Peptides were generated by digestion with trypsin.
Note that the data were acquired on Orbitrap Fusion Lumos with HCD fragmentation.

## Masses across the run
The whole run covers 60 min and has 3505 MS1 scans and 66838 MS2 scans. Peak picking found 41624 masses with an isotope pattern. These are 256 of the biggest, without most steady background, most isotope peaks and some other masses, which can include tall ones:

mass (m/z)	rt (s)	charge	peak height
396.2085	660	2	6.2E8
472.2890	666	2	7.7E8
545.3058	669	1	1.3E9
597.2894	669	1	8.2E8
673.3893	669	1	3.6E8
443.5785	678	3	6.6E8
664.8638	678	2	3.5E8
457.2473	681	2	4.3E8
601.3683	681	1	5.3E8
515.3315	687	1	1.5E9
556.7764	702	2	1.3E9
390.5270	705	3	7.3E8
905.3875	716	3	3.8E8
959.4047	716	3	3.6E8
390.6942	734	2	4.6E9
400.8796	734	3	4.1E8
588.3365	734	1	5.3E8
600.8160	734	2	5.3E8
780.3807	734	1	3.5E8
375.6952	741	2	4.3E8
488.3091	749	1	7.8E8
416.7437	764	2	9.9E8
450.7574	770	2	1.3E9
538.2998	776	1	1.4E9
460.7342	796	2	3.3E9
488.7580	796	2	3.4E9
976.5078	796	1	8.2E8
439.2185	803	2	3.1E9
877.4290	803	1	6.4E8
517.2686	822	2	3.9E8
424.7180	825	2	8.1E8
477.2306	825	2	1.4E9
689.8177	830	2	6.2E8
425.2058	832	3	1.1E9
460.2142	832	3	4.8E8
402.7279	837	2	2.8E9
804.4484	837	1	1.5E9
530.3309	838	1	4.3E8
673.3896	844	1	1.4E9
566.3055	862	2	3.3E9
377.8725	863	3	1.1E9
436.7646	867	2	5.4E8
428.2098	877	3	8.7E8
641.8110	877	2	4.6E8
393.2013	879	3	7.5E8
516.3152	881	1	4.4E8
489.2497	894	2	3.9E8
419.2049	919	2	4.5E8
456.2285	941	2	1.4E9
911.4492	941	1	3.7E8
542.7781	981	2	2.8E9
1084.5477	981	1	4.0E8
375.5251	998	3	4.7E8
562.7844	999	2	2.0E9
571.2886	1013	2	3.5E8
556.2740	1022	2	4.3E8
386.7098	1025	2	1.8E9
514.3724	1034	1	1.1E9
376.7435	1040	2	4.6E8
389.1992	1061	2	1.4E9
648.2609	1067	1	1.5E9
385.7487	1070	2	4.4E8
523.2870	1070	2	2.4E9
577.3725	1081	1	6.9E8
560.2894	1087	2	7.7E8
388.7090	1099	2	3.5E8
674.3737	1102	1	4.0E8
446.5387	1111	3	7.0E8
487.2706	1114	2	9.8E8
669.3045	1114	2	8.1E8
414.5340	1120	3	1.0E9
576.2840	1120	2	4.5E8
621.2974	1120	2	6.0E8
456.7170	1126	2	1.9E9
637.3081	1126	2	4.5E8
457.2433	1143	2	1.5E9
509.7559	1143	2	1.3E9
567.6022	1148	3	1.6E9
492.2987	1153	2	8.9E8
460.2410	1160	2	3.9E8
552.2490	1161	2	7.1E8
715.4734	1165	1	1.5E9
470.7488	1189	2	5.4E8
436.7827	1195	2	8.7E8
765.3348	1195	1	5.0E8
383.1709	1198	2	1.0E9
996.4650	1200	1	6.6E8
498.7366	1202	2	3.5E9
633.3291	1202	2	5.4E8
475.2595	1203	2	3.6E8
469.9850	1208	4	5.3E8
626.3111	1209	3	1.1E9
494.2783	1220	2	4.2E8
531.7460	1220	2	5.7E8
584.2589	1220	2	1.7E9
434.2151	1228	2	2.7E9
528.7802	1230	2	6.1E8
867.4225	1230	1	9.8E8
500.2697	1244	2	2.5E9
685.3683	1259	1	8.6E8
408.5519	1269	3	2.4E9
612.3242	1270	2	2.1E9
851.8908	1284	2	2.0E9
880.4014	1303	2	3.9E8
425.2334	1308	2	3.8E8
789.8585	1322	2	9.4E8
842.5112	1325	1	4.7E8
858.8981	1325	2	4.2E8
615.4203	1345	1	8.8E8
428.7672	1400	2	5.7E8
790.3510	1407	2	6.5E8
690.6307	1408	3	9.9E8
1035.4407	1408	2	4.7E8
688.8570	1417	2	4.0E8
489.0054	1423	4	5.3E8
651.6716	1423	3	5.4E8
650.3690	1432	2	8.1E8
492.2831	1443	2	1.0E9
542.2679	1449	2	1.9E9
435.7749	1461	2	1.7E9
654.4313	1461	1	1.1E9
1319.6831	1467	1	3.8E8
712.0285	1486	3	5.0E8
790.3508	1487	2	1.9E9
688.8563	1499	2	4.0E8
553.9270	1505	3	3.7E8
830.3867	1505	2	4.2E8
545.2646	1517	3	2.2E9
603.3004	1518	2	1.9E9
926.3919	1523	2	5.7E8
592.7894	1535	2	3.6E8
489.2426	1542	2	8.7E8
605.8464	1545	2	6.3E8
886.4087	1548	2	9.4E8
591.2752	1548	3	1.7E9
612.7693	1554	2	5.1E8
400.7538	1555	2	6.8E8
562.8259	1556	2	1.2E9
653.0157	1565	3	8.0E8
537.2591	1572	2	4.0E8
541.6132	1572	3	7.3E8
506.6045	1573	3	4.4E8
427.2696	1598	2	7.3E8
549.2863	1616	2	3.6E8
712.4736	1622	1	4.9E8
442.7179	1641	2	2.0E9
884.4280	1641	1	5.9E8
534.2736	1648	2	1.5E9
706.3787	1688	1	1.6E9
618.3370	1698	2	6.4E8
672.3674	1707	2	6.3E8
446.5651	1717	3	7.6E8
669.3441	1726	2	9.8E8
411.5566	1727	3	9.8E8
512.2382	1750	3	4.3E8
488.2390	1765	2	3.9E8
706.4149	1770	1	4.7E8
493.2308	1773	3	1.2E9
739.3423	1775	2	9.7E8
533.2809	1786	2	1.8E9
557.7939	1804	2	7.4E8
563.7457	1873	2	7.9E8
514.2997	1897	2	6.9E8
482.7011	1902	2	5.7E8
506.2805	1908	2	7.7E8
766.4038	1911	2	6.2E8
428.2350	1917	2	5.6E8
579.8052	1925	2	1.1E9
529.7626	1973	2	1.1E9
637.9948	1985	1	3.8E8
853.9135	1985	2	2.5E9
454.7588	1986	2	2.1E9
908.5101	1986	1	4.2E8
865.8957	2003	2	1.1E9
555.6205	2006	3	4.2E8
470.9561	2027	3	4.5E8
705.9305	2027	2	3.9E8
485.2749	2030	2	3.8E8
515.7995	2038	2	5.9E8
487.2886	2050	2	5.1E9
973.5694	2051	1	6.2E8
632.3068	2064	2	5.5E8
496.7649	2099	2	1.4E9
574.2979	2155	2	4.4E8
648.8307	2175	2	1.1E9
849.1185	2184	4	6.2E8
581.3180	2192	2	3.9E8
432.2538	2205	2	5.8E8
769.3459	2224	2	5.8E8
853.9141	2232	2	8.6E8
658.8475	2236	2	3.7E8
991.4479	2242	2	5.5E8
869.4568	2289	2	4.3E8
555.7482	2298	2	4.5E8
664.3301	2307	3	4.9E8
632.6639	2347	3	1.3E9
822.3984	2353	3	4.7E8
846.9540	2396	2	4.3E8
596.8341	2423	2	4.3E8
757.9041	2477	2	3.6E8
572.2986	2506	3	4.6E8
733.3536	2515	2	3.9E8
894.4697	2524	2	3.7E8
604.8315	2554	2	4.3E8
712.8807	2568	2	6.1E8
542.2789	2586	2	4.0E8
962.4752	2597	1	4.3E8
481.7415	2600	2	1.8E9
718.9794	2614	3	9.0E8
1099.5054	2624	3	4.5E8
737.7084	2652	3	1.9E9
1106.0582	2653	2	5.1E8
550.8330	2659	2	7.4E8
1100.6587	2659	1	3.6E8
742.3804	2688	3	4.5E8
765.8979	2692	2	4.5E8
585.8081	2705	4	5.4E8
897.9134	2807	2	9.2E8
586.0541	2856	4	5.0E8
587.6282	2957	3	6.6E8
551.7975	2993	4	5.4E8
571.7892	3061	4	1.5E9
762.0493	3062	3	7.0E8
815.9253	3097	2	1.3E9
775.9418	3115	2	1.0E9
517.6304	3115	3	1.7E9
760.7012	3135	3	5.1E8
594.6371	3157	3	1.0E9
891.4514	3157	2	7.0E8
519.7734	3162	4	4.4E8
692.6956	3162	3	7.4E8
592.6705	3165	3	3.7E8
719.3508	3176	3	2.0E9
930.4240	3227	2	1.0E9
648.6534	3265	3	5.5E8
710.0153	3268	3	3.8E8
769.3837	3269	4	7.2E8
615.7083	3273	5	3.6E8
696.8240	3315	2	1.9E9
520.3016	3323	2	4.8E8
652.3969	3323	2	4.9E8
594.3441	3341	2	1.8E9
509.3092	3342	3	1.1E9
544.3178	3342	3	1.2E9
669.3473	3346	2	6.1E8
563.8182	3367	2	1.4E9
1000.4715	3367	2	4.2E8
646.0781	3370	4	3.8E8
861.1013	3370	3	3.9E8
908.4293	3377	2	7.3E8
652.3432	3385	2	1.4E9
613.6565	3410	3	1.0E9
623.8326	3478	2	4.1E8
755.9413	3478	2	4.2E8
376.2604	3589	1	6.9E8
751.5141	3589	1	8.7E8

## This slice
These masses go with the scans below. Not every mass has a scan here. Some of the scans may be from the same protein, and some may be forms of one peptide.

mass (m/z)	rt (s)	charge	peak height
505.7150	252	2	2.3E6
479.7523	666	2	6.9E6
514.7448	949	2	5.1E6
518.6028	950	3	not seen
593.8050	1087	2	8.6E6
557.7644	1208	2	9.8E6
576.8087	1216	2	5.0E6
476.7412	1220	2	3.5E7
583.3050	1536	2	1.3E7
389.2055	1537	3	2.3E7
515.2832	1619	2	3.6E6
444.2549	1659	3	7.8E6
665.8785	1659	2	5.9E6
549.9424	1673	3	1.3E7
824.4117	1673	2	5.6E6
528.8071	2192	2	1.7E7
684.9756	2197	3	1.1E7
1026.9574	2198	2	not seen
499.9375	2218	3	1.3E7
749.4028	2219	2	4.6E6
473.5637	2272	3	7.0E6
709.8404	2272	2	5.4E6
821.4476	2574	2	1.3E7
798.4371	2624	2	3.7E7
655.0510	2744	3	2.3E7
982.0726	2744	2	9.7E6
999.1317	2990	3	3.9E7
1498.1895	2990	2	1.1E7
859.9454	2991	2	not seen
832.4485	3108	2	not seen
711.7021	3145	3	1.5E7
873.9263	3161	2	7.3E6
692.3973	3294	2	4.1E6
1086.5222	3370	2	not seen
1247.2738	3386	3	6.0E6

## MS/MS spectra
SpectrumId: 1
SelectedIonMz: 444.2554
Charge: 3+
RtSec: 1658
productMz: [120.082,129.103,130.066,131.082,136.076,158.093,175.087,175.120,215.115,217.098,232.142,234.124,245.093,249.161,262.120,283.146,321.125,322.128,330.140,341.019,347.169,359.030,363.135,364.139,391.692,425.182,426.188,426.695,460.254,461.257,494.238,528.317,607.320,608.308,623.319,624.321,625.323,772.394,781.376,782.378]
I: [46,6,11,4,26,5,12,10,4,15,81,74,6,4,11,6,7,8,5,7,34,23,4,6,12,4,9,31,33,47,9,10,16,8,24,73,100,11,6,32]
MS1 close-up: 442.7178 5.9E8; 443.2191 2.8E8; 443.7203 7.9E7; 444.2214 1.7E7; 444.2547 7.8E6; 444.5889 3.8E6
Fragment annotation: 175.12 y1 +R, 232.14 y2 +G, 347.17 y3 +D, 494.24 y4 +F, 607.32 y5 +I, 528.32 b5, 158.09 y1-NH3, 215.12 y2-NH3, 330.14 y3-NH3, 120.08 imm. F
Proposed peptide: GSLK[Methyl]QPVIFDGR
P(correct): 85%
Other contenders: anything else [15%]

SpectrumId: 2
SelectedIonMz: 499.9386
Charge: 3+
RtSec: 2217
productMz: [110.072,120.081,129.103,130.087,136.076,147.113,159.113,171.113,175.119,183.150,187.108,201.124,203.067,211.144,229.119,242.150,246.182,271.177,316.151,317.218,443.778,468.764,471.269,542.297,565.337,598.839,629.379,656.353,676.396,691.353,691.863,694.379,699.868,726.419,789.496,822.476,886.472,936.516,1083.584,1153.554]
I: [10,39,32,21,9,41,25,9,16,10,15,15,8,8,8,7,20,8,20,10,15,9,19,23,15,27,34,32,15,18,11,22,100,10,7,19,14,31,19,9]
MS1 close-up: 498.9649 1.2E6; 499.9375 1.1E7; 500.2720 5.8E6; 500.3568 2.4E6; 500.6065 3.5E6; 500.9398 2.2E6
Fragment annotation: 147.11 y1 +K, 246.18 y2 +V, 317.22 y3 +A, 159.11 y3++, 565.34 y5 +TF, 694.38 y6 +E, 822.48 y7 +K, 936.52 y8 +N, 468.76 y8++, 1083.58 y9 +F, 542.30 y9++, 598.84 y10++ +L, 656.35 y11++ +D, 699.87 y12++ +S, 187.11 b2 +VS, 129.10 y1-H2O, 130.09 y1-NH3, 691.35 y12-NH3++, 171.11 AV internal, 201.12 DL-CO internal, 203.07 SD internal, 229.12 DL internal, 316.15 SDL internal, 120.08 imm. F
Proposed peptide: VSDLFNKETFAVK
P(correct): 99%
Other contenders: n/a

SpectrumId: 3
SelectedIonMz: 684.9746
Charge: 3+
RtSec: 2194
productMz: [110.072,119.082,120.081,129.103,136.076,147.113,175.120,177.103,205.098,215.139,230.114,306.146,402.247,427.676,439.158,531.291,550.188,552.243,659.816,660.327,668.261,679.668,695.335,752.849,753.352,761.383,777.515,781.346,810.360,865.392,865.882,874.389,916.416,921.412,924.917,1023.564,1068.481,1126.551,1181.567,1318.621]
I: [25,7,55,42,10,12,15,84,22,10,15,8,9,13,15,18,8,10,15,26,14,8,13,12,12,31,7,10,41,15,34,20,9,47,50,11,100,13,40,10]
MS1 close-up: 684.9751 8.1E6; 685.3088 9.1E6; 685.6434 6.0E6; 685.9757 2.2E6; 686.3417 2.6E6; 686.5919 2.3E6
Fragment annotation: 175.12 y1 +R, 402.25 y3 +QV, 531.29 y4 +E, 660.33 y5 +E, 761.38 y6 +T, 921.41 y7 +C[Carbamidomethyl], 1068.48 y8 +F, 1181.57 y9 +I, 1318.62 y10 +H, 659.82 y10++, 695.34 y11++ +A, 752.85 y12++ +D, 810.36 y13++ +D, 874.39 y14++ +Q, 924.92 y15++ +T, 205.10 b2 +GF, 306.15 b3 +T, 865.39 y14-H2O++, 865.88 y14-NH3++, 427.68 b8-H2O++, 177.10 a2, 230.11 TQ internal, 439.16 DDAH internal, 110.07 imm. H, 120.08 imm. F, 753.35 y12++ 13C
Proposed peptide: GFTQDDAHIFC[Carbamidomethyl]TEEQVR
P(correct): 99%
Other contenders: n/a

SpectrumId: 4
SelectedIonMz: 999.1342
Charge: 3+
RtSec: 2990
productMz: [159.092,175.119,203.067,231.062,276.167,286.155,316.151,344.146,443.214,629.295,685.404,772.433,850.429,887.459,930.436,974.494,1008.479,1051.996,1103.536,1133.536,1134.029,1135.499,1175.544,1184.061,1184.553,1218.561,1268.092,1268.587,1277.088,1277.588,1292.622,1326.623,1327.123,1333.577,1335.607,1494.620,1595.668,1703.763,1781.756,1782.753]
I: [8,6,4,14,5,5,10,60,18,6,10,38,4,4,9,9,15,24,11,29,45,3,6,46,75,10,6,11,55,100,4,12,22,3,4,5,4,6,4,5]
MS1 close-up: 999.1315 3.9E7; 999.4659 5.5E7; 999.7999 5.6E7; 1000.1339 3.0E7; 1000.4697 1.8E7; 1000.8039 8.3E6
Fragment annotation: no assignments
Proposed peptide: no peptide assigned

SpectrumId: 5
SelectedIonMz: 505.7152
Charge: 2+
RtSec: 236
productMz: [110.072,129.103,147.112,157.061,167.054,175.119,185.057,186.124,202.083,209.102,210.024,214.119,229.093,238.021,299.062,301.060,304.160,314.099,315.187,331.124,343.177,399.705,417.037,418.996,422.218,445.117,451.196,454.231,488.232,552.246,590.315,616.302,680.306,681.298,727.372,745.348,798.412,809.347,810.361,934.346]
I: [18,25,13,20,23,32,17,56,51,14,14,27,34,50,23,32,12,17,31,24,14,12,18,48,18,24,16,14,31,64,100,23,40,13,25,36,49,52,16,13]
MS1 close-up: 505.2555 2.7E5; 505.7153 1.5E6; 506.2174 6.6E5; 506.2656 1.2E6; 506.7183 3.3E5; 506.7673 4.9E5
Fragment annotation: 175.12 y1 +R, 304.16 y2 +E, 451.20 y3 +M[Oxidation], 552.25 y4 +T, 680.31 y5 +Q, 809.35 y6 +E, 202.08 b2 +SN, 331.12 b3 +E, 616.30 y5-CH4SO, 745.35 y6-CH4SO, 185.06 b2-NH3, 314.10 b3-NH3
Proposed peptide: SNEQTM[Oxidation]ER
P(correct): 99%
Other contenders: n/a

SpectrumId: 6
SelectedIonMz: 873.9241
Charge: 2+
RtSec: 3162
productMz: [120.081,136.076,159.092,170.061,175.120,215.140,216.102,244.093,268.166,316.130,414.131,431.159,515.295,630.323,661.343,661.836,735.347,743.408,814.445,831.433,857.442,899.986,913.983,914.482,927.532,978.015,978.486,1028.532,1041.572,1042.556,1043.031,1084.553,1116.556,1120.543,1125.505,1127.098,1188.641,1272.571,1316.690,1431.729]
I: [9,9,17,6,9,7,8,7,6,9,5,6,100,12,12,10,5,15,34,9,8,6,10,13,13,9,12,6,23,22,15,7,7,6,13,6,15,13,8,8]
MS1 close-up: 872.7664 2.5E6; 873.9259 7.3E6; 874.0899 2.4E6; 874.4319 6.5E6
Fragment annotation: 175.12 y1 +R, 515.30 y5, 630.32 y6 +D, 743.41 y7 +L, 814.45 y8 +A, 927.53 y9 +L, 1041.57 y10 +N, 1188.64 y11 +F, 1316.69 y12 +Q, 1431.73 y13 +D, 316.13 b2 +WE, 431.16 b3 +D, 244.09 DQ internal, 120.08 imm. F, 159.09 imm. W
Proposed peptide: WEDQFNLALDPATAR
P(correct): 99%
Other contenders: n/a

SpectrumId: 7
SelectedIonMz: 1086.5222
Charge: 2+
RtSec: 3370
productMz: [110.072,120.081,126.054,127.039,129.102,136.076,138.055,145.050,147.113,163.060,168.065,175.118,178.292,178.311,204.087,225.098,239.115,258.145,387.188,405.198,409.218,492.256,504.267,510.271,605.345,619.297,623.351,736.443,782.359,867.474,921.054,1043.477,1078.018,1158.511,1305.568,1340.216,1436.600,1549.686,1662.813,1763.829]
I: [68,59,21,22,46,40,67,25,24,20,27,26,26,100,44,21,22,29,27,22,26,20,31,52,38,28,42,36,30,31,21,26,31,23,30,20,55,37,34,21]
Fragment annotation: 147.11 y1 +K, 405.20 y3 +EE, 504.27 y4 +V, 619.30 y5 +D, 782.36 y6 +Y, 1043.48 y8 +NF, 1158.51 y9 +D, 1305.57 y10 +F, 1436.60 y11 +M, 1549.69 y12 +L, 1763.83 y14 +TL, 409.22 b4, 510.27 b5 +T, 623.35 b6 +L, 736.44 b7 +L, 867.47 b8 +M, 129.10 y1-H2O, 258.15 y2-H2O, 387.19 y3-H2O, 492.26 b5-H2O, 605.35 b6-H2O, 1078.02 precursor-NH3++, 225.10 SH internal, 239.12 HT internal, 110.07 imm. H, 120.08 imm. F, 136.08 imm. Y
Proposed peptide: ALSHTLLMFDNFYDVEEK
P(correct): 99%
Other contenders: n/a

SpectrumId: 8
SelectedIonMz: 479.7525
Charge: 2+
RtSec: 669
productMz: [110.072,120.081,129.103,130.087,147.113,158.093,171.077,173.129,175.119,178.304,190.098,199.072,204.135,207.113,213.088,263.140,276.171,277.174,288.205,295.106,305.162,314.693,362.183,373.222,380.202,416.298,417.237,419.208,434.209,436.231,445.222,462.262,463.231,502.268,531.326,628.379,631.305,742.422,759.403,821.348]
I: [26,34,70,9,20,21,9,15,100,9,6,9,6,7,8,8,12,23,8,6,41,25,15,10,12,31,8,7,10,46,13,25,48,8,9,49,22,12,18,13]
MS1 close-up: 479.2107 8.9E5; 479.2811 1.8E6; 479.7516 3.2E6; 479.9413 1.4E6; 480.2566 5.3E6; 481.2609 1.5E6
Fragment annotation: 147.11 y1 +K, 416.30 y3 +LR, 531.33 y4 +D, 628.38 y5 +P, 314.69 y5++, 742.42 y6 +N, 129.10 y1-H2O, 130.09 y1-NH3, 199.07 b2-H2O
Proposed peptide: ESNPDLRK
P(correct): 99%
Other contenders: n/a

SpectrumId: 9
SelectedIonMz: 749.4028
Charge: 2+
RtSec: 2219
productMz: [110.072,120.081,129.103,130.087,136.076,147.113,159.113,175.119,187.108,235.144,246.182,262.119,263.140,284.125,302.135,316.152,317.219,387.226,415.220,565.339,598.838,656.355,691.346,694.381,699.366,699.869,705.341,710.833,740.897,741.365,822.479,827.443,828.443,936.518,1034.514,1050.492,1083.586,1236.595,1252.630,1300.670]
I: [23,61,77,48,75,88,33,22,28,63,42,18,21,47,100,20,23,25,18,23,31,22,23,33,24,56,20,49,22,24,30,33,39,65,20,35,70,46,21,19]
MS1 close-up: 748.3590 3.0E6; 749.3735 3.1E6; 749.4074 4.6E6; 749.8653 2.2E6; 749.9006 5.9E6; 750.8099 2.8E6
The same neutral mass as scan 2, at another charge and at about the same time. The peaks in common include that scan's y5, y6, y7, y8, y9, y10++, y11++ and y12++.
Fragment annotation: 147.11 y1 +K, 246.18 y2 +V, 317.22 y3 +A, 565.34 y5 +TF, 694.38 y6 +E, 822.48 y7 +K, 936.52 y8 +N, 1083.59 y9 +F, 598.84 y10++ +L, 656.36 y11++ +D, 699.87 y12++ +S, 187.11 b2 +VS, 302.14 b3 +D, 415.22 b4 +L, 1034.51 b9, 1252.63 b11 +FA, 129.10 y1-H2O, 130.09 y1-NH3, 284.13 b3-H2O, 159.11 a2, 387.23 a4, 262.12 FN internal, 316.15 SDL internal, 120.08 imm. F
Proposed peptide: VSDLFNKETFAVK
P(correct): 99%
Other contenders: n/a

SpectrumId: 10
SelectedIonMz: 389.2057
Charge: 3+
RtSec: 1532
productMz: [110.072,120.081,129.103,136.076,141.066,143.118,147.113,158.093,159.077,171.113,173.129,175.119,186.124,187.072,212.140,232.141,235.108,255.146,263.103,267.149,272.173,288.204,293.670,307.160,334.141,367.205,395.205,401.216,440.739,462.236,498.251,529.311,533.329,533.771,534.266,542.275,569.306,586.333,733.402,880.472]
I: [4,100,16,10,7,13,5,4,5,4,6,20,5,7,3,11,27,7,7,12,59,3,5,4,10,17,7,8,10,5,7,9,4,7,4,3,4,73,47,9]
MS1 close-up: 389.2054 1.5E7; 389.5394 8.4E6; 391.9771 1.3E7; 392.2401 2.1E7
Fragment annotation: 175.12 y1 +R, 272.17 y2 +P, 401.22 y3 +E, 529.31 y4 +K, 586.33 y5 +G, 293.67 y5++, 733.40 y6 +F, 367.21 y6++, 880.47 y7 +F, 440.74 y7++, 498.25 y8++ +D, 533.77 y9++ +A, 171.11 b2 +VA, 158.09 y1-NH3, 255.15 y2-NH3, 569.31 y5-NH3, 143.12 a2, 159.08 AD-CO internal, 186.12 GK internal, 187.07 AD internal, 235.11 DF-CO internal, 263.10 DF internal, 334.14 ADF internal, 462.24 FGKE internal, 120.08 imm. F
Proposed peptide: VADFFGKEPR
P(correct): 99%
Other contenders: n/a

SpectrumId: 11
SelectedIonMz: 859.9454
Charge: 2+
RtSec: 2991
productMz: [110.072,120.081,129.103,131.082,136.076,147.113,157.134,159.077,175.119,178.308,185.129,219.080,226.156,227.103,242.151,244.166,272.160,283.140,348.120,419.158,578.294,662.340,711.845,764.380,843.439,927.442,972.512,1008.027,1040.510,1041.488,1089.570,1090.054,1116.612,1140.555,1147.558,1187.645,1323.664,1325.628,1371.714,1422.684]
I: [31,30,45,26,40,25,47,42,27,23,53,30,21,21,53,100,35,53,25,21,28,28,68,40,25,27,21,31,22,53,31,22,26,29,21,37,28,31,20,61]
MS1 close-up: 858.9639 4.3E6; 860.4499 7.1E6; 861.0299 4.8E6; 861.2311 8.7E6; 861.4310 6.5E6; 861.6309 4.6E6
Fragment annotation: 147.11 y1 +K, 1116.61 y10, 1187.65 y11 +A, 219.08 b2 +M[Oxidation]A, 348.12 b3 +E, 419.16 b4 +A, 129.10 y1-H2O, 1371.71 b14-CH4SO, 110.07 imm. H, 120.08 imm. F
Proposed peptide: M[Oxidation]AEALASFDVLTAVHK
P(correct): 80%
Other contenders: anything else [20%]

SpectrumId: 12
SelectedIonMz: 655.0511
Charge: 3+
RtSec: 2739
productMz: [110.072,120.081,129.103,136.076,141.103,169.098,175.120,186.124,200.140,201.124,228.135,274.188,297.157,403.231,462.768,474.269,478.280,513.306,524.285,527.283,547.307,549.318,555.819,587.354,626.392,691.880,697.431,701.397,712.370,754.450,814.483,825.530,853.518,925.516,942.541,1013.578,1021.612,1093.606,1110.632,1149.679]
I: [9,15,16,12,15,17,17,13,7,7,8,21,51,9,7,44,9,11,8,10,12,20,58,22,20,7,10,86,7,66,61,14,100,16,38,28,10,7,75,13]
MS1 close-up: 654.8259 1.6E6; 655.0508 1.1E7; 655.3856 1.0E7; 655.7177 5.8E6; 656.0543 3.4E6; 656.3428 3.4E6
Fragment annotation: 175.12 y1 +R, 274.19 y2 +V, 403.23 y3 +E, 474.27 y4 +A, 587.35 y5 +I, 701.40 y6 +N, 814.48 y7 +I, 942.54 y8 +Q, 1013.58 y9 +A, 1110.63 y10 +P, 555.82 y10++, 513.31 b5, 626.39 b6 +I, 697.43 b7 +A, 754.45 b8 +G, 853.52 b9 +V, 1021.61 b11 +PA, 925.52 y8-NH3, 462.77 y8-H2O++, 1093.61 y10-NH3, 547.31 y10-NH3++, 141.10 PA-CO internal, 169.10 PA internal, 200.14 IN-CO internal, 228.14 IN internal, 297.16 PAQ internal, 524.29 PAQIN internal
Proposed peptide: KVVAN[Deamidated]IAGVPAQINIAEVR
P(correct): 95%
Other contenders: n/a

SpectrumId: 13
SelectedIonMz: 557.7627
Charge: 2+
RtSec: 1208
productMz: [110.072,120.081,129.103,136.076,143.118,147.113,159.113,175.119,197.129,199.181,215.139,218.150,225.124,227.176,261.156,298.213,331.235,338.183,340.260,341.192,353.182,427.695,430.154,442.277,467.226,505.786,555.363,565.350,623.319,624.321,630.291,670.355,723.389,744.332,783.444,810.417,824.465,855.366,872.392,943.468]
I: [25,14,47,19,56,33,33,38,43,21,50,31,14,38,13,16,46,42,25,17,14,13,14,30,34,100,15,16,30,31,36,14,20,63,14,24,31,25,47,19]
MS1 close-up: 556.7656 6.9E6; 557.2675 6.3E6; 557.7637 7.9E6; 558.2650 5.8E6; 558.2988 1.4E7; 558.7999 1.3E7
Fragment annotation: 175.12 y1 +R, 338.18 y2 +Y, 467.23 y3 +E, 630.29 y4 +Y, 744.33 y5 +N, 872.39 y6 +Q, 855.37 y6-NH3, 427.70 y6-H2O++, 225.12 b2-H2O, 353.18 b3-H2O, 215.14 a2, 136.08 imm. Y
Proposed peptide: ELQNYEYR
P(correct): 99%
Other contenders: n/a

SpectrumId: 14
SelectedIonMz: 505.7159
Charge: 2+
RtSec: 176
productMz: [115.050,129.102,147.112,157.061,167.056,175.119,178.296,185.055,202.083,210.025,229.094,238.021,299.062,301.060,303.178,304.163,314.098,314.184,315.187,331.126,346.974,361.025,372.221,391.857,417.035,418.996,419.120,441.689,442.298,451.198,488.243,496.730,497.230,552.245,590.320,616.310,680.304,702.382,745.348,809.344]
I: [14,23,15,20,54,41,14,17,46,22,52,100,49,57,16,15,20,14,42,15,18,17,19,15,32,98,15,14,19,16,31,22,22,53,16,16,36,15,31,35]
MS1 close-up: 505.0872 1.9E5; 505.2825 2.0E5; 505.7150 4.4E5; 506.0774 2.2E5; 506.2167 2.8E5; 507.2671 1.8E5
Same precursor as scan 5. Shared peaks include scan 5's b2, b3, y1, y2, y3, y4, y5 and y6.
Fragment annotation: 175.12 y1 +R, 304.16 y2 +E, 451.20 y3 +M[Oxidation], 552.25 y4 +T, 680.30 y5 +Q, 809.34 y6 +E, 202.08 b2 +SN, 331.13 b3 +E, 616.31 y5-CH4SO, 745.35 y6-CH4SO, 185.06 b2-NH3, 314.10 b3-NH3
Proposed peptide: SNEQTM[Oxidation]ER
P(correct): 99%
Other contenders: n/a

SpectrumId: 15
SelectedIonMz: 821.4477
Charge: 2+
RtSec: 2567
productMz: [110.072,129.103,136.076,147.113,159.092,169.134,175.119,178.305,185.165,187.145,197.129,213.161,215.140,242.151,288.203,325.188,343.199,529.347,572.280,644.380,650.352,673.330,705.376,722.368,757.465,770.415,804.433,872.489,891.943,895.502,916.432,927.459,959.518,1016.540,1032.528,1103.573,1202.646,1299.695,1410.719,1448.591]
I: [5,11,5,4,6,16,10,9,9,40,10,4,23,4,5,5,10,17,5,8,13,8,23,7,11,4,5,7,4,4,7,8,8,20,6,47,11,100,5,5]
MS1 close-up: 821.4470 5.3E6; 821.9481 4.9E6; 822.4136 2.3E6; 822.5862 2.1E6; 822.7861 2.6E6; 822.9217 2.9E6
Fragment annotation: 175.12 y1 +R, 288.20 y2 +L, 529.35 y4 +LQ, 644.38 y5 +D, 757.47 y6 +I, 872.49 y7 +D, 959.52 y8 +S, 1016.54 y9 +G, 1103.57 y10 +S, 1202.65 y11 +V, 1299.70 y12 +P, 650.35 y12++, 215.14 b2 +TL, 343.20 b3 +Q, 770.42 b8, 1410.72 y13-NH3, 705.38 y13-H2O++, 197.13 b2-H2O, 325.19 b3-H2O, 187.15 a2, 242.15 LQ internal
Proposed peptide: TLQPVSGSDIDLQLR
P(correct): 99%
Other contenders: n/a

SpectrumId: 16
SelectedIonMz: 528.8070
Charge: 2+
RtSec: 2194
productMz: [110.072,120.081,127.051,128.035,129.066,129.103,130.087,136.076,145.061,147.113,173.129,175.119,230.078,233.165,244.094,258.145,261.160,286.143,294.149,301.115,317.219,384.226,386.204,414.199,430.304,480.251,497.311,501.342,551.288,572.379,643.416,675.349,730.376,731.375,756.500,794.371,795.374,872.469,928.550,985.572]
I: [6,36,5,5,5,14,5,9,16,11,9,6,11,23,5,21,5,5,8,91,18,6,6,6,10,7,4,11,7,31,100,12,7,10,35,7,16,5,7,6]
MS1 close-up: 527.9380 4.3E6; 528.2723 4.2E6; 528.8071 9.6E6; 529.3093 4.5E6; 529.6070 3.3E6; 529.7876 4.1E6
Fragment annotation: 147.11 y1 +K, 317.22 y3 +GL, 430.30 y4 +I, 501.34 y5 +A, 572.38 y6 +A, 643.42 y7 +A, 756.50 y8 +I, 928.55 y9 +D[Carbamidomethyl], 985.57 y10 +G, 129.07 b2 +AG, 301.12 b3 +D[Carbamidomethyl], 414.20 b4 +I, 129.10 y1-H2O, 130.09 y1-NH3, 386.20 a4, 230.08 GD[Carbamidomethyl] internal, 258.15 D[Carbamidomethyl]I-CO internal, 286.14 D[Carbamidomethyl]I internal
Proposed peptide: AGD[Carbamidomethyl]IAAAIGLK
P(correct): 85%
Other contenders: anything else [15%]

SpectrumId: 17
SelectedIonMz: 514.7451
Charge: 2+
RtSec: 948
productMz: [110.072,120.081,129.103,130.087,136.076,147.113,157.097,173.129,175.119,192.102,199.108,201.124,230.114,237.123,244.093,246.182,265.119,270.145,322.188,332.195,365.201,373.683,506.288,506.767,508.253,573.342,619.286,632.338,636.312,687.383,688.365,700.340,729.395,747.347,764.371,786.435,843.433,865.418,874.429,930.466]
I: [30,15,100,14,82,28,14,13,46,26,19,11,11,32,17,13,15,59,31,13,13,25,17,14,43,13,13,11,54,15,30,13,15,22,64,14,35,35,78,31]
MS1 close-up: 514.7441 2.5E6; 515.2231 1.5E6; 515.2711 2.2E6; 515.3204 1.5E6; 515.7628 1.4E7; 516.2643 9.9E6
Fragment annotation: 175.12 y1 +R, 322.19 y2 +F, 508.25 y4 +GE, 636.31 y5 +Q, 764.37 y6 +Q, 865.42 y7 +T, 265.12 b2 +YT, 619.29 y5-NH3, 747.35 y6-NH3, 373.68 y6-H2O++, 237.12 a2, 230.11 TQ internal, 120.08 imm. F, 136.08 imm. Y
Proposed peptide: YTQQGEFR
P(correct): 99%
Other contenders: n/a

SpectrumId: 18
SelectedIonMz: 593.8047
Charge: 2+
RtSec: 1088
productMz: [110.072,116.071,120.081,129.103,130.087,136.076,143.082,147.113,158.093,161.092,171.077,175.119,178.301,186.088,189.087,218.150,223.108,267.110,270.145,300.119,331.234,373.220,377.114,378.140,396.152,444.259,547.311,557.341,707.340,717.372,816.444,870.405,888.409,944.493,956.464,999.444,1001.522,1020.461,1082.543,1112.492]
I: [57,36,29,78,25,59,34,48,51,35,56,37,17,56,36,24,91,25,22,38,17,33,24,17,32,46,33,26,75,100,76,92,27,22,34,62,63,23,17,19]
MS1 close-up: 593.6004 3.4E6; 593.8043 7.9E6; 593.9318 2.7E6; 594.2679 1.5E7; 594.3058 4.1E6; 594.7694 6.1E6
Fragment annotation: 175.12 y1 +R, 373.22 y3 +PT, 444.26 y4 +A, 557.34 y5 +I, 717.37 y6 +C[Carbamidomethyl], 816.44 y7 +V, 944.49 y8 +Q, 1001.52 y9 +G, 186.09 b2 +NA, 158.09 a2, 270.15 APT internal
Proposed peptide: NAGQVC[Carbamidomethyl]IAPTR
P(correct): 99%
Other contenders: n/a
Probably mixed in: STEYC[Carbamidomethyl]TDIAK [z=2] - 147.11 y1, 189.09 b2, 218.15 y2, 331.23 y3, 547.31 y5, 707.34 y6, 870.41 y7, 999.44 y8

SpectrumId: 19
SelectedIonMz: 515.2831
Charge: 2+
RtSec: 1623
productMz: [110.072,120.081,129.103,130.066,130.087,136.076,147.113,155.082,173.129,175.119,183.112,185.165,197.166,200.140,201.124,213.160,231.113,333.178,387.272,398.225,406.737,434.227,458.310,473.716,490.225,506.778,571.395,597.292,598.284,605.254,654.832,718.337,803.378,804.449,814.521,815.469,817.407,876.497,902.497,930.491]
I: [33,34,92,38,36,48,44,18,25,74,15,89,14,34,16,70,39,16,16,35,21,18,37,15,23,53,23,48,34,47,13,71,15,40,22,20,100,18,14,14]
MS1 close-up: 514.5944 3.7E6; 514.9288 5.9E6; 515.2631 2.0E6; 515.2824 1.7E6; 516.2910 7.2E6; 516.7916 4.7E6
Fragment annotation: 175.12 y1 +R, 490.23 y4 +EAD, 605.25 y5 +D, 718.34 y6 +L, 817.41 y7 +V, 930.49 y8 +L, 213.16 b2 +VL, 185.17 a2
Proposed peptide: VLVLDEADR
P(correct): 99%
Other contenders: n/a

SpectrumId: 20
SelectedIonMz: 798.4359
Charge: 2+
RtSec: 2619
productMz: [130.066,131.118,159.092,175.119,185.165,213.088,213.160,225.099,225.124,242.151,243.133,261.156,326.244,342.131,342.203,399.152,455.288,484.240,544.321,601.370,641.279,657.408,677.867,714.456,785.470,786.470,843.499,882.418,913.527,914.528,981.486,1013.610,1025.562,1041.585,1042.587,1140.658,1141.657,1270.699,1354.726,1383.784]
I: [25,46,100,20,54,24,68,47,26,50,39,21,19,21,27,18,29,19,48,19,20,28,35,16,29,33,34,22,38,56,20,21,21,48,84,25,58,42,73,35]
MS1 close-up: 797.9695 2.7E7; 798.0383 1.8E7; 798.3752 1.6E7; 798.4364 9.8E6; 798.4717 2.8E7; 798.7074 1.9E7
Fragment annotation: 261.16 y2 +NK, 601.37 y5 +QVL, 714.46 y6 +I, 843.50 y7 +E, 1013.61 y9 +GI, 1354.73 y12 +PDE, 677.87 y12++, 242.15 b2 +LQ, 882.42 b8, 225.12 b2-NH3, 342.13 PDE internal, 399.15 PDEG internal, 641.28 PDEGIE internal
Proposed peptide: LQPDEGIEIQVLNK
P(correct): 90%
Other contenders: n/a
Probably mixed in: LVLEVQQQLGGGVVR [z=2] - 175.12 y1, 213.16 b2, 326.24 b3, 455.29 b4, 544.32 y6, 657.41 y7, 785.47 y8, 913.53 y9, 1041.59 y10, 1140.66 y11

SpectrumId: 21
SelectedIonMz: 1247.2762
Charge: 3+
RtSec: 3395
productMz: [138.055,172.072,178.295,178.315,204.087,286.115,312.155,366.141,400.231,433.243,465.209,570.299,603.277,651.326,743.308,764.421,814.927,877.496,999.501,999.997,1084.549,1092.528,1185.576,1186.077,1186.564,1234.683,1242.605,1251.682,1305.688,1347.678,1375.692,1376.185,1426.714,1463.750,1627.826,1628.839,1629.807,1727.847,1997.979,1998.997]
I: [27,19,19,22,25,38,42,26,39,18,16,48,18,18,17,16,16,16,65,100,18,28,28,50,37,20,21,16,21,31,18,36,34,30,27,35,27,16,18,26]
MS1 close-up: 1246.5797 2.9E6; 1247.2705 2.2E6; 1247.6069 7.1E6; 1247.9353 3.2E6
Fragment annotation: 433.24 y4, 570.30 y5 +H, 1305.69 y11, 1627.83 y14 +GQH, 1997.98 y18, 999.50 y18++, 1092.53 y20++ +GE, 1185.58 y21++ +W, 1375.69 y25++, 172.07 b2 +NG, 286.12 b3 +N, 366.14 b4-NH3, 465.21 b5-NH3, 743.31 b7-NH3, 312.16 PVD internal, 603.28 PVDYQ internal, 1000.00 y18++ 13C, 1186.08 y21++ 13C, 1376.19 y25++ 13C, 1628.84 y14 13C, 1999.00 y18 13C
Proposed peptide: NGNPVDYQTGPIIWGEPGTN[Deamidated]GQHAFYQLIHQGTK isolated at M+1
P(correct): 85%
Other contenders: anything else [15%]

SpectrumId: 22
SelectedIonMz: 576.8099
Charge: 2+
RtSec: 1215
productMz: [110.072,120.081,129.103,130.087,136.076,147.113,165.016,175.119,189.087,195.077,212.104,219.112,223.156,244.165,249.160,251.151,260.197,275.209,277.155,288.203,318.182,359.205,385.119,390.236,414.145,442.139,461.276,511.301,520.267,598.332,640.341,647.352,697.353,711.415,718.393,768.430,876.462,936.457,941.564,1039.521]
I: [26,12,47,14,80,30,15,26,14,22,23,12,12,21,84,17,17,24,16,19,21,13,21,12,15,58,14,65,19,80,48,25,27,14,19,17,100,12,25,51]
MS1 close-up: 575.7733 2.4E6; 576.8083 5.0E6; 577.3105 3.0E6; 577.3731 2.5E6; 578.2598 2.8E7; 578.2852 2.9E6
Fragment annotation: 147.11 y1 +K, 275.21 y2 +K, 390.24 y3 +D, 461.28 y4 +A, 647.35 y5 +W, 718.39 y6 +A, 876.46 y8 +GT, 1039.52 y9 +Y, 520.27 y9++, 277.16 b2 +IY, 129.10 y1-H2O, 130.09 y1-NH3, 249.16 a2, 136.08 imm. Y
Proposed peptide: IYGTAWADKK
P(correct): 99%
Other contenders: n/a

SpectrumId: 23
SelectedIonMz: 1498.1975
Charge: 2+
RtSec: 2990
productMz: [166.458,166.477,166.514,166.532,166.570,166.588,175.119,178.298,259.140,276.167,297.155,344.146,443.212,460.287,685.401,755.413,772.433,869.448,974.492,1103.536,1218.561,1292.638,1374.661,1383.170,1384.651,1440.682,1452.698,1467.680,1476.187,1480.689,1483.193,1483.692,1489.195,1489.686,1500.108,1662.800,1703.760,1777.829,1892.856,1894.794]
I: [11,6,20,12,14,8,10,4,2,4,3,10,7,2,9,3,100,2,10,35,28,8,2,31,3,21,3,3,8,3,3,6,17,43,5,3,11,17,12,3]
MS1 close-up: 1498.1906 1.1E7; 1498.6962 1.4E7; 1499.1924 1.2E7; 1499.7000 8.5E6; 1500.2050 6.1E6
Fragment annotation: no assignments
Proposed peptide: no peptide assigned

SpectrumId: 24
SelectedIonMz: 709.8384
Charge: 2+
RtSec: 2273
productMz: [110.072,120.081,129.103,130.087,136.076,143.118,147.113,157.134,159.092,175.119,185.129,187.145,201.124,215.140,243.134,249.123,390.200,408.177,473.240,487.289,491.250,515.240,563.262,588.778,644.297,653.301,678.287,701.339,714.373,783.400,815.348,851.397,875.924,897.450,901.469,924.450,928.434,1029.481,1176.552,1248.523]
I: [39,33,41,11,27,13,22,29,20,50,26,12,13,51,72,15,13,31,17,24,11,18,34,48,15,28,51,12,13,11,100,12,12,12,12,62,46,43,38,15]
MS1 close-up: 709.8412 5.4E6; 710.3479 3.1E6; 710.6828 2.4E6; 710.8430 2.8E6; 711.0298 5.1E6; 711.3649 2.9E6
Fragment annotation: 175.12 y1 +R, 563.26 y4 +C[Carbamidomethyl]LD, 678.29 y5 +D, 815.35 y6 +H, 408.18 y6++, 928.43 y7 +L, 1029.48 y8 +T, 515.24 y8++, 1176.55 y9 +F, 588.78 y9++, 653.30 y10++ +E, 243.13 b2 +IE, 390.20 b3 +F, 491.25 b4 +T, 644.30 y10-H2O++, 473.24 b4-H2O, 215.14 a2, 249.12 FT internal, 110.07 imm. H, 120.08 imm. F
Proposed peptide: IEFTLHDC[Carbamidomethyl]LDR
P(correct): 90%
Other contenders: n/a

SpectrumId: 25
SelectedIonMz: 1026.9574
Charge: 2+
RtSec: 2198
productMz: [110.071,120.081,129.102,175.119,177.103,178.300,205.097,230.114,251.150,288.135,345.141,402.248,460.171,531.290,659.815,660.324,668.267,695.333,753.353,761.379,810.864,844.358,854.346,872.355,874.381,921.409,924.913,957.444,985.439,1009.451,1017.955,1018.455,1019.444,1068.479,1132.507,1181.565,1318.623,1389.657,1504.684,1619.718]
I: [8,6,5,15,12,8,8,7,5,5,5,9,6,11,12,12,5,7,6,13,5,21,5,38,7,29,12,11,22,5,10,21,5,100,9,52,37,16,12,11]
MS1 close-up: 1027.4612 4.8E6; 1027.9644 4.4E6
Same neutral mass as scan 3, in a different charge state and at about the same time. The peaks in common include that scan's y6, y7, y8, y9, y10, y10++, y11++ and y15++.
Fragment annotation: 175.12 y1 +R, 402.25 y3 +QV, 531.29 y4 +E, 761.38 y6 +TE, 921.41 y7 +C[Carbamidomethyl], 1068.48 y8 +F, 1181.57 y9 +I, 1318.62 y10 +H, 659.82 y10++, 1389.66 y11 +A, 695.33 y11++, 1504.68 y12 +D, 1619.72 y13 +D, 924.91 y15++ +TQ, 205.10 b2 +GF, 872.36 b8, 985.44 b9 +I, 1132.51 b10 +F, 288.14 b3-H2O, 854.35 b8-H2O, 177.10 a2, 844.36 a8, 957.44 a9, 1017.96 precursor-H2O++, 1018.46 precursor-NH3++, 230.11 TQ internal, 251.15 HI internal, 345.14 TQD internal, 460.17 TQDD internal, 110.07 imm. H, 120.08 imm. F
Proposed peptide: GFTQDDAHIFC[Carbamidomethyl]TEEQVR
P(correct): 99%
Other contenders: n/a

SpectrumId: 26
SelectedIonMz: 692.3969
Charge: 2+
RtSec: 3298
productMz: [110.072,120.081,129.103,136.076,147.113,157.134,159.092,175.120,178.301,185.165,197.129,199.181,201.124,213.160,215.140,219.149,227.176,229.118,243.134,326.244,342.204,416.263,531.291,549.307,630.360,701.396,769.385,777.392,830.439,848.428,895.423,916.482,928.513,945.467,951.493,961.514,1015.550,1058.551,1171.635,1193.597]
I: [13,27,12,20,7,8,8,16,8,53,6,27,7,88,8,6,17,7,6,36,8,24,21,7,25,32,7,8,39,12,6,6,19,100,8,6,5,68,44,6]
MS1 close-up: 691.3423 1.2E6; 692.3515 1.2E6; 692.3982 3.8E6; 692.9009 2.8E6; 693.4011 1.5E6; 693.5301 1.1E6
Fragment annotation: 175.12 y1 +R, 416.26 y4 +AAV, 531.29 y5 +D, 630.36 y6 +V, 701.40 y7 +A, 830.44 y8 +E, 945.47 y9 +D, 1058.55 y10 +L, 1171.64 y11 +L, 213.16 b2 +VL, 326.24 b3 +L, 185.17 a2, 199.18 LL-CO internal, 201.12 LD-CO internal, 227.18 LL internal, 229.12 LD internal, 342.20 LLD internal
Proposed peptide: VLLLDEAVDAAVR
P(correct): 99%
Other contenders: n/a

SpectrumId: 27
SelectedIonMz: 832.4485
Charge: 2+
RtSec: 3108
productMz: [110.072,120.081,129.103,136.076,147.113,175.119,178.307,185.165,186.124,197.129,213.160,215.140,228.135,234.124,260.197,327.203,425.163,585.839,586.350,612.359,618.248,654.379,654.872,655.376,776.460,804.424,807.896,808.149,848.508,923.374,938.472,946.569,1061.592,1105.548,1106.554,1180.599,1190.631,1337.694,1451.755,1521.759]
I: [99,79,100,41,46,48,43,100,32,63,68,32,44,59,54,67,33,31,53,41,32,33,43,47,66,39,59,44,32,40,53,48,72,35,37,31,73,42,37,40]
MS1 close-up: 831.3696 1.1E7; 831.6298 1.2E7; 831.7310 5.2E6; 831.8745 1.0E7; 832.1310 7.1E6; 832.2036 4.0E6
Fragment annotation: 147.11 y1 +K, 260.20 y2 +I, 776.46 y7, 946.57 y9 +GL, 1061.59 y10 +D, 1190.63 y11 +E, 1337.69 y12 +F, 1451.76 y13 +N, 213.16 b2 +VL, 327.20 b3 +N, 129.10 y1-H2O, 185.17 a2, 120.08 imm. F
Proposed peptide: VLNFEDGLSTTNIIK
P(correct): 99%
Other contenders: n/a

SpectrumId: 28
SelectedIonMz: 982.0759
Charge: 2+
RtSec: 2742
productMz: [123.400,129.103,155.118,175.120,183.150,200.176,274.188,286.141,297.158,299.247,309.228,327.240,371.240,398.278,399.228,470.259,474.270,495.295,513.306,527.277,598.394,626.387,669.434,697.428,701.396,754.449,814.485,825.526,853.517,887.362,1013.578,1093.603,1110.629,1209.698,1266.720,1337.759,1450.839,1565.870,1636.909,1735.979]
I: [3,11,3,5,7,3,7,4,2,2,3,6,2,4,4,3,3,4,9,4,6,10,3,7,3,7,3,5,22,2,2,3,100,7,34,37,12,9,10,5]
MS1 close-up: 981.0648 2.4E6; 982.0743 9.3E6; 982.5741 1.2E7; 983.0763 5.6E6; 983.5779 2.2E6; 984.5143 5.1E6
The same neutral mass as scan 12, in a different charge state and at about the same time. Shared peaks include scan 12's b9, y1, y2, y4, y6, y7, y9 and y10.
Fragment annotation: 175.12 y1 +R, 274.19 y2 +V, 474.27 y4 +AE, 701.40 y6 +NI, 814.49 y7 +I, 1013.58 y9 +AQ, 1110.63 y10 +P, 1209.70 y11 +V, 1266.72 y12 +G, 1337.76 y13 +A, 1450.84 y14 +I, 1565.87 y15 +N[Deamidated], 1636.91 y16 +A, 1735.98 y17 +V, 327.24 b3 +KVV, 398.28 b4 +A, 513.31 b5 +N[Deamidated], 626.39 b6 +I, 697.43 b7 +A, 754.45 b8 +G, 853.52 b9 +V, 1093.60 y10-NH3, 309.23 b3-H2O, 495.30 b5-H2O, 200.18 a2, 299.25 a3, 598.39 a6, 669.43 a7, 825.53 a9, 286.14 VAN[Deamidated] internal, 297.16 PAQ internal, 399.23 VAN[Deamidated]I internal
Proposed peptide: KVVAN[Deamidated]IAGVPAQINIAEVR
P(correct): 99%
Other contenders: n/a

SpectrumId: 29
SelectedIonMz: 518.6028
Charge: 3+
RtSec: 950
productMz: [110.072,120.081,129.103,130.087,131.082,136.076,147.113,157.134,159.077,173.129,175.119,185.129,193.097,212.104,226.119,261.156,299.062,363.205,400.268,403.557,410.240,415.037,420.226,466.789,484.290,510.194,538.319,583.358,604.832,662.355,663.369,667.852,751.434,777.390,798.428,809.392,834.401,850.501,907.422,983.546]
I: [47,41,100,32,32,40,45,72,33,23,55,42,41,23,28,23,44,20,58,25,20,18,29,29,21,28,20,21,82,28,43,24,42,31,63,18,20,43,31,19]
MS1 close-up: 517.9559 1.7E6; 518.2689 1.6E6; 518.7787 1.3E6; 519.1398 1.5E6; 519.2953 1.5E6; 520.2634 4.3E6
Fragment annotation: 175.12 y1 +R, 400.27 y3 +PK, 798.43 y6 +PWD, 983.55 y8 +GK, 604.83 y10++ +PQ, 159.08 b2 +AS, 212.10 b3-H2O, 131.08 a2
Proposed peptide: ASADPQGKPWDPKR isolated at M+1
P(correct): 99%
Other contenders: n/a

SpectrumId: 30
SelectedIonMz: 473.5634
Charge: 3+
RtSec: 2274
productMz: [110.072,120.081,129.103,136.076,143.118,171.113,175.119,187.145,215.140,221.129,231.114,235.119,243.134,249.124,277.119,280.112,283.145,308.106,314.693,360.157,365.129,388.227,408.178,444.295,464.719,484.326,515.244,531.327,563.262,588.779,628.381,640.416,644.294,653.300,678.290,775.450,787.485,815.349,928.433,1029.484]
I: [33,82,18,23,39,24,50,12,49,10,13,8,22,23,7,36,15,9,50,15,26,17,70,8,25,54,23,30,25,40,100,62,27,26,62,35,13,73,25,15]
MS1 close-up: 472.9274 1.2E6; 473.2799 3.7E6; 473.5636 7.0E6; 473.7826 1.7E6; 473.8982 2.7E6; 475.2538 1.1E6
Same neutral mass as scan 24, at another charge and at about the same time. Recurring here: that scan's y5, y6, y6++, y7, y8, y8++, y9++ and y10++.
Fragment annotation: 175.12 y1 +R, 563.26 y4 +C[Carbamidomethyl]LD, 678.29 y5 +D, 815.35 y6 +H, 408.18 y6++, 928.43 y7 +L, 464.72 y7++, 1029.48 y8 +T, 515.24 y8++, 588.78 y9++ +F, 653.30 y10++ +E, 243.13 b2 +IE, 644.29 y10-H2O++, 215.14 a2, 221.13 FT-CO internal, 231.11 FT-H2O internal, 249.12 FT internal, 277.12 EF internal, 110.07 imm. H, 120.08 imm. F
Proposed peptide: IEFTLHDC[Carbamidomethyl]LDR
P(correct): 99%
Other contenders: n/a
Probably mixed in: C[Carbamidomethyl]FGVPLVR [z=2] - 308.11 b2, 365.13 b3, 484.33 y4, 640.42 y6, 787.49 y7

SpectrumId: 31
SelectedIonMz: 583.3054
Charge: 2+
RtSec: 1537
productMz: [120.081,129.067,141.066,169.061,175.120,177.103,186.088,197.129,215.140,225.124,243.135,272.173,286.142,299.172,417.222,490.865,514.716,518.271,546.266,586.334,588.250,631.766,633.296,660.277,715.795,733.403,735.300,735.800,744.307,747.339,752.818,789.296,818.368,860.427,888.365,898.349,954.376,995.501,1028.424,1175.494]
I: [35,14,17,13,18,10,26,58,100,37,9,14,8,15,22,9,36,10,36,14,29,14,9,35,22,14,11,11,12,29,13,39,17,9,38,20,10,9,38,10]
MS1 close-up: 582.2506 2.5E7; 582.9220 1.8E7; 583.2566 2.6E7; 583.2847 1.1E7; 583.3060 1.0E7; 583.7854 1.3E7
The same neutral mass as scan 10, at another charge and at about the same time. Recurring here: that scan's y1, y2, y5 and y6.
Fragment annotation: 175.12 y1 +R, 272.17 y2 +P, 586.33 y5 +GKE, 733.40 y6 +F, 995.50 y8 +DF, 286.14 b3 +VAD, 120.08 imm. F
Proposed peptide: VADFFGKEPR
P(correct): 90%
Other contenders: n/a
Probably mixed in: GFTLNDAANSR [z=2] - 518.27 y5, 633.30 y6, 747.34 y7, 860.43 y8

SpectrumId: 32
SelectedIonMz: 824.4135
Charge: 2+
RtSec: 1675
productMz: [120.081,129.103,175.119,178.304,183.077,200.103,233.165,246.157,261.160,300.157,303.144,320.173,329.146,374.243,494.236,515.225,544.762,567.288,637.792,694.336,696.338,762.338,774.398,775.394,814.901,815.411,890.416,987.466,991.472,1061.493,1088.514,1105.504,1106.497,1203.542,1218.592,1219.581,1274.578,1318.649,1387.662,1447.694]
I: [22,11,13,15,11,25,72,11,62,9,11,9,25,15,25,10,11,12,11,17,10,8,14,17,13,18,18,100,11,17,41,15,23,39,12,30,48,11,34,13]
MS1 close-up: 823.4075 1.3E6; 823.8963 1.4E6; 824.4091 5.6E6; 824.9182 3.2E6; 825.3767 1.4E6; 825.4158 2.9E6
Fragment annotation: 175.12 y1 +R, 567.29 y4 +QYT, 696.34 y5 +E, 890.42 y7 +GH, 987.47 y8 +P, 494.24 y8++, 1088.51 y9 +T, 544.76 y9++, 1203.54 y10 +D, 1274.58 y11 +A, 637.79 y11++, 1387.66 y12 +I, 694.34 y12++, 261.16 b2 +FI, 374.24 b3 +I, 233.17 a2, 815.41 precursor-H2O++, 300.16 IAD internal, 120.08 imm. F
Proposed peptide: FIIADTPGHEQYTR
P(correct): 99%
Other contenders: n/a

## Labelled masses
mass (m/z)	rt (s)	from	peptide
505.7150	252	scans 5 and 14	SNEQTM[Oxidation]ER
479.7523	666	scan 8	ESNPDLRK
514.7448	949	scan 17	YTQQGEFR
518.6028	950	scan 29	ASADPQGKPWDPKR isolated at M+1
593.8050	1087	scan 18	NAGQVC[Carbamidomethyl]IAPTR
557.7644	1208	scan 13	ELQNYEYR
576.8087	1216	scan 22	IYGTAWADKK
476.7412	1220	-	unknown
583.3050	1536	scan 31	VADFFGKEPR
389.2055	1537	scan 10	VADFFGKEPR
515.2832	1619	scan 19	VLVLDEADR
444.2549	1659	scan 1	GSLK[Methyl]QPVIFDGR
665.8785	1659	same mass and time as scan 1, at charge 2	GSLK[Methyl]QPVIFDGR
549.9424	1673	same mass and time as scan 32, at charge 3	FIIADTPGHEQYTR
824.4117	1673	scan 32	FIIADTPGHEQYTR
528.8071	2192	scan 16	AGD[Carbamidomethyl]IAAAIGLK
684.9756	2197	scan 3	GFTQDDAHIFC[Carbamidomethyl]TEEQVR
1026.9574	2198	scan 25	GFTQDDAHIFC[Carbamidomethyl]TEEQVR
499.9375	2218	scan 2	VSDLFNKETFAVK
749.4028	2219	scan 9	VSDLFNKETFAVK
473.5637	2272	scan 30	IEFTLHDC[Carbamidomethyl]LDR
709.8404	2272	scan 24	IEFTLHDC[Carbamidomethyl]LDR
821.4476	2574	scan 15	TLQPVSGSDIDLQLR
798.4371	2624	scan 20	LQPDEGIEIQVLNK
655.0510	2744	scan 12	KVVAN[Deamidated]IAGVPAQINIAEVR
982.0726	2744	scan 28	KVVAN[Deamidated]IAGVPAQINIAEVR
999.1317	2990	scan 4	unknown
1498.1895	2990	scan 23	unknown
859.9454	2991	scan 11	M[Oxidation]AEALASFDVLTAVHK (uncertain)
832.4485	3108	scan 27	VLNFEDGLSTTNIIK
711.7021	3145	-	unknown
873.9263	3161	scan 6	WEDQFNLALDPATAR
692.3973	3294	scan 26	VLLLDEAVDAAVR
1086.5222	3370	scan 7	ALSHTLLMFDNFYDVEEK
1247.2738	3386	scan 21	NGNPVDYQTGPIIWGEPGTN[Deamidated]GQHAFYQLIHQGTK isolated at M+1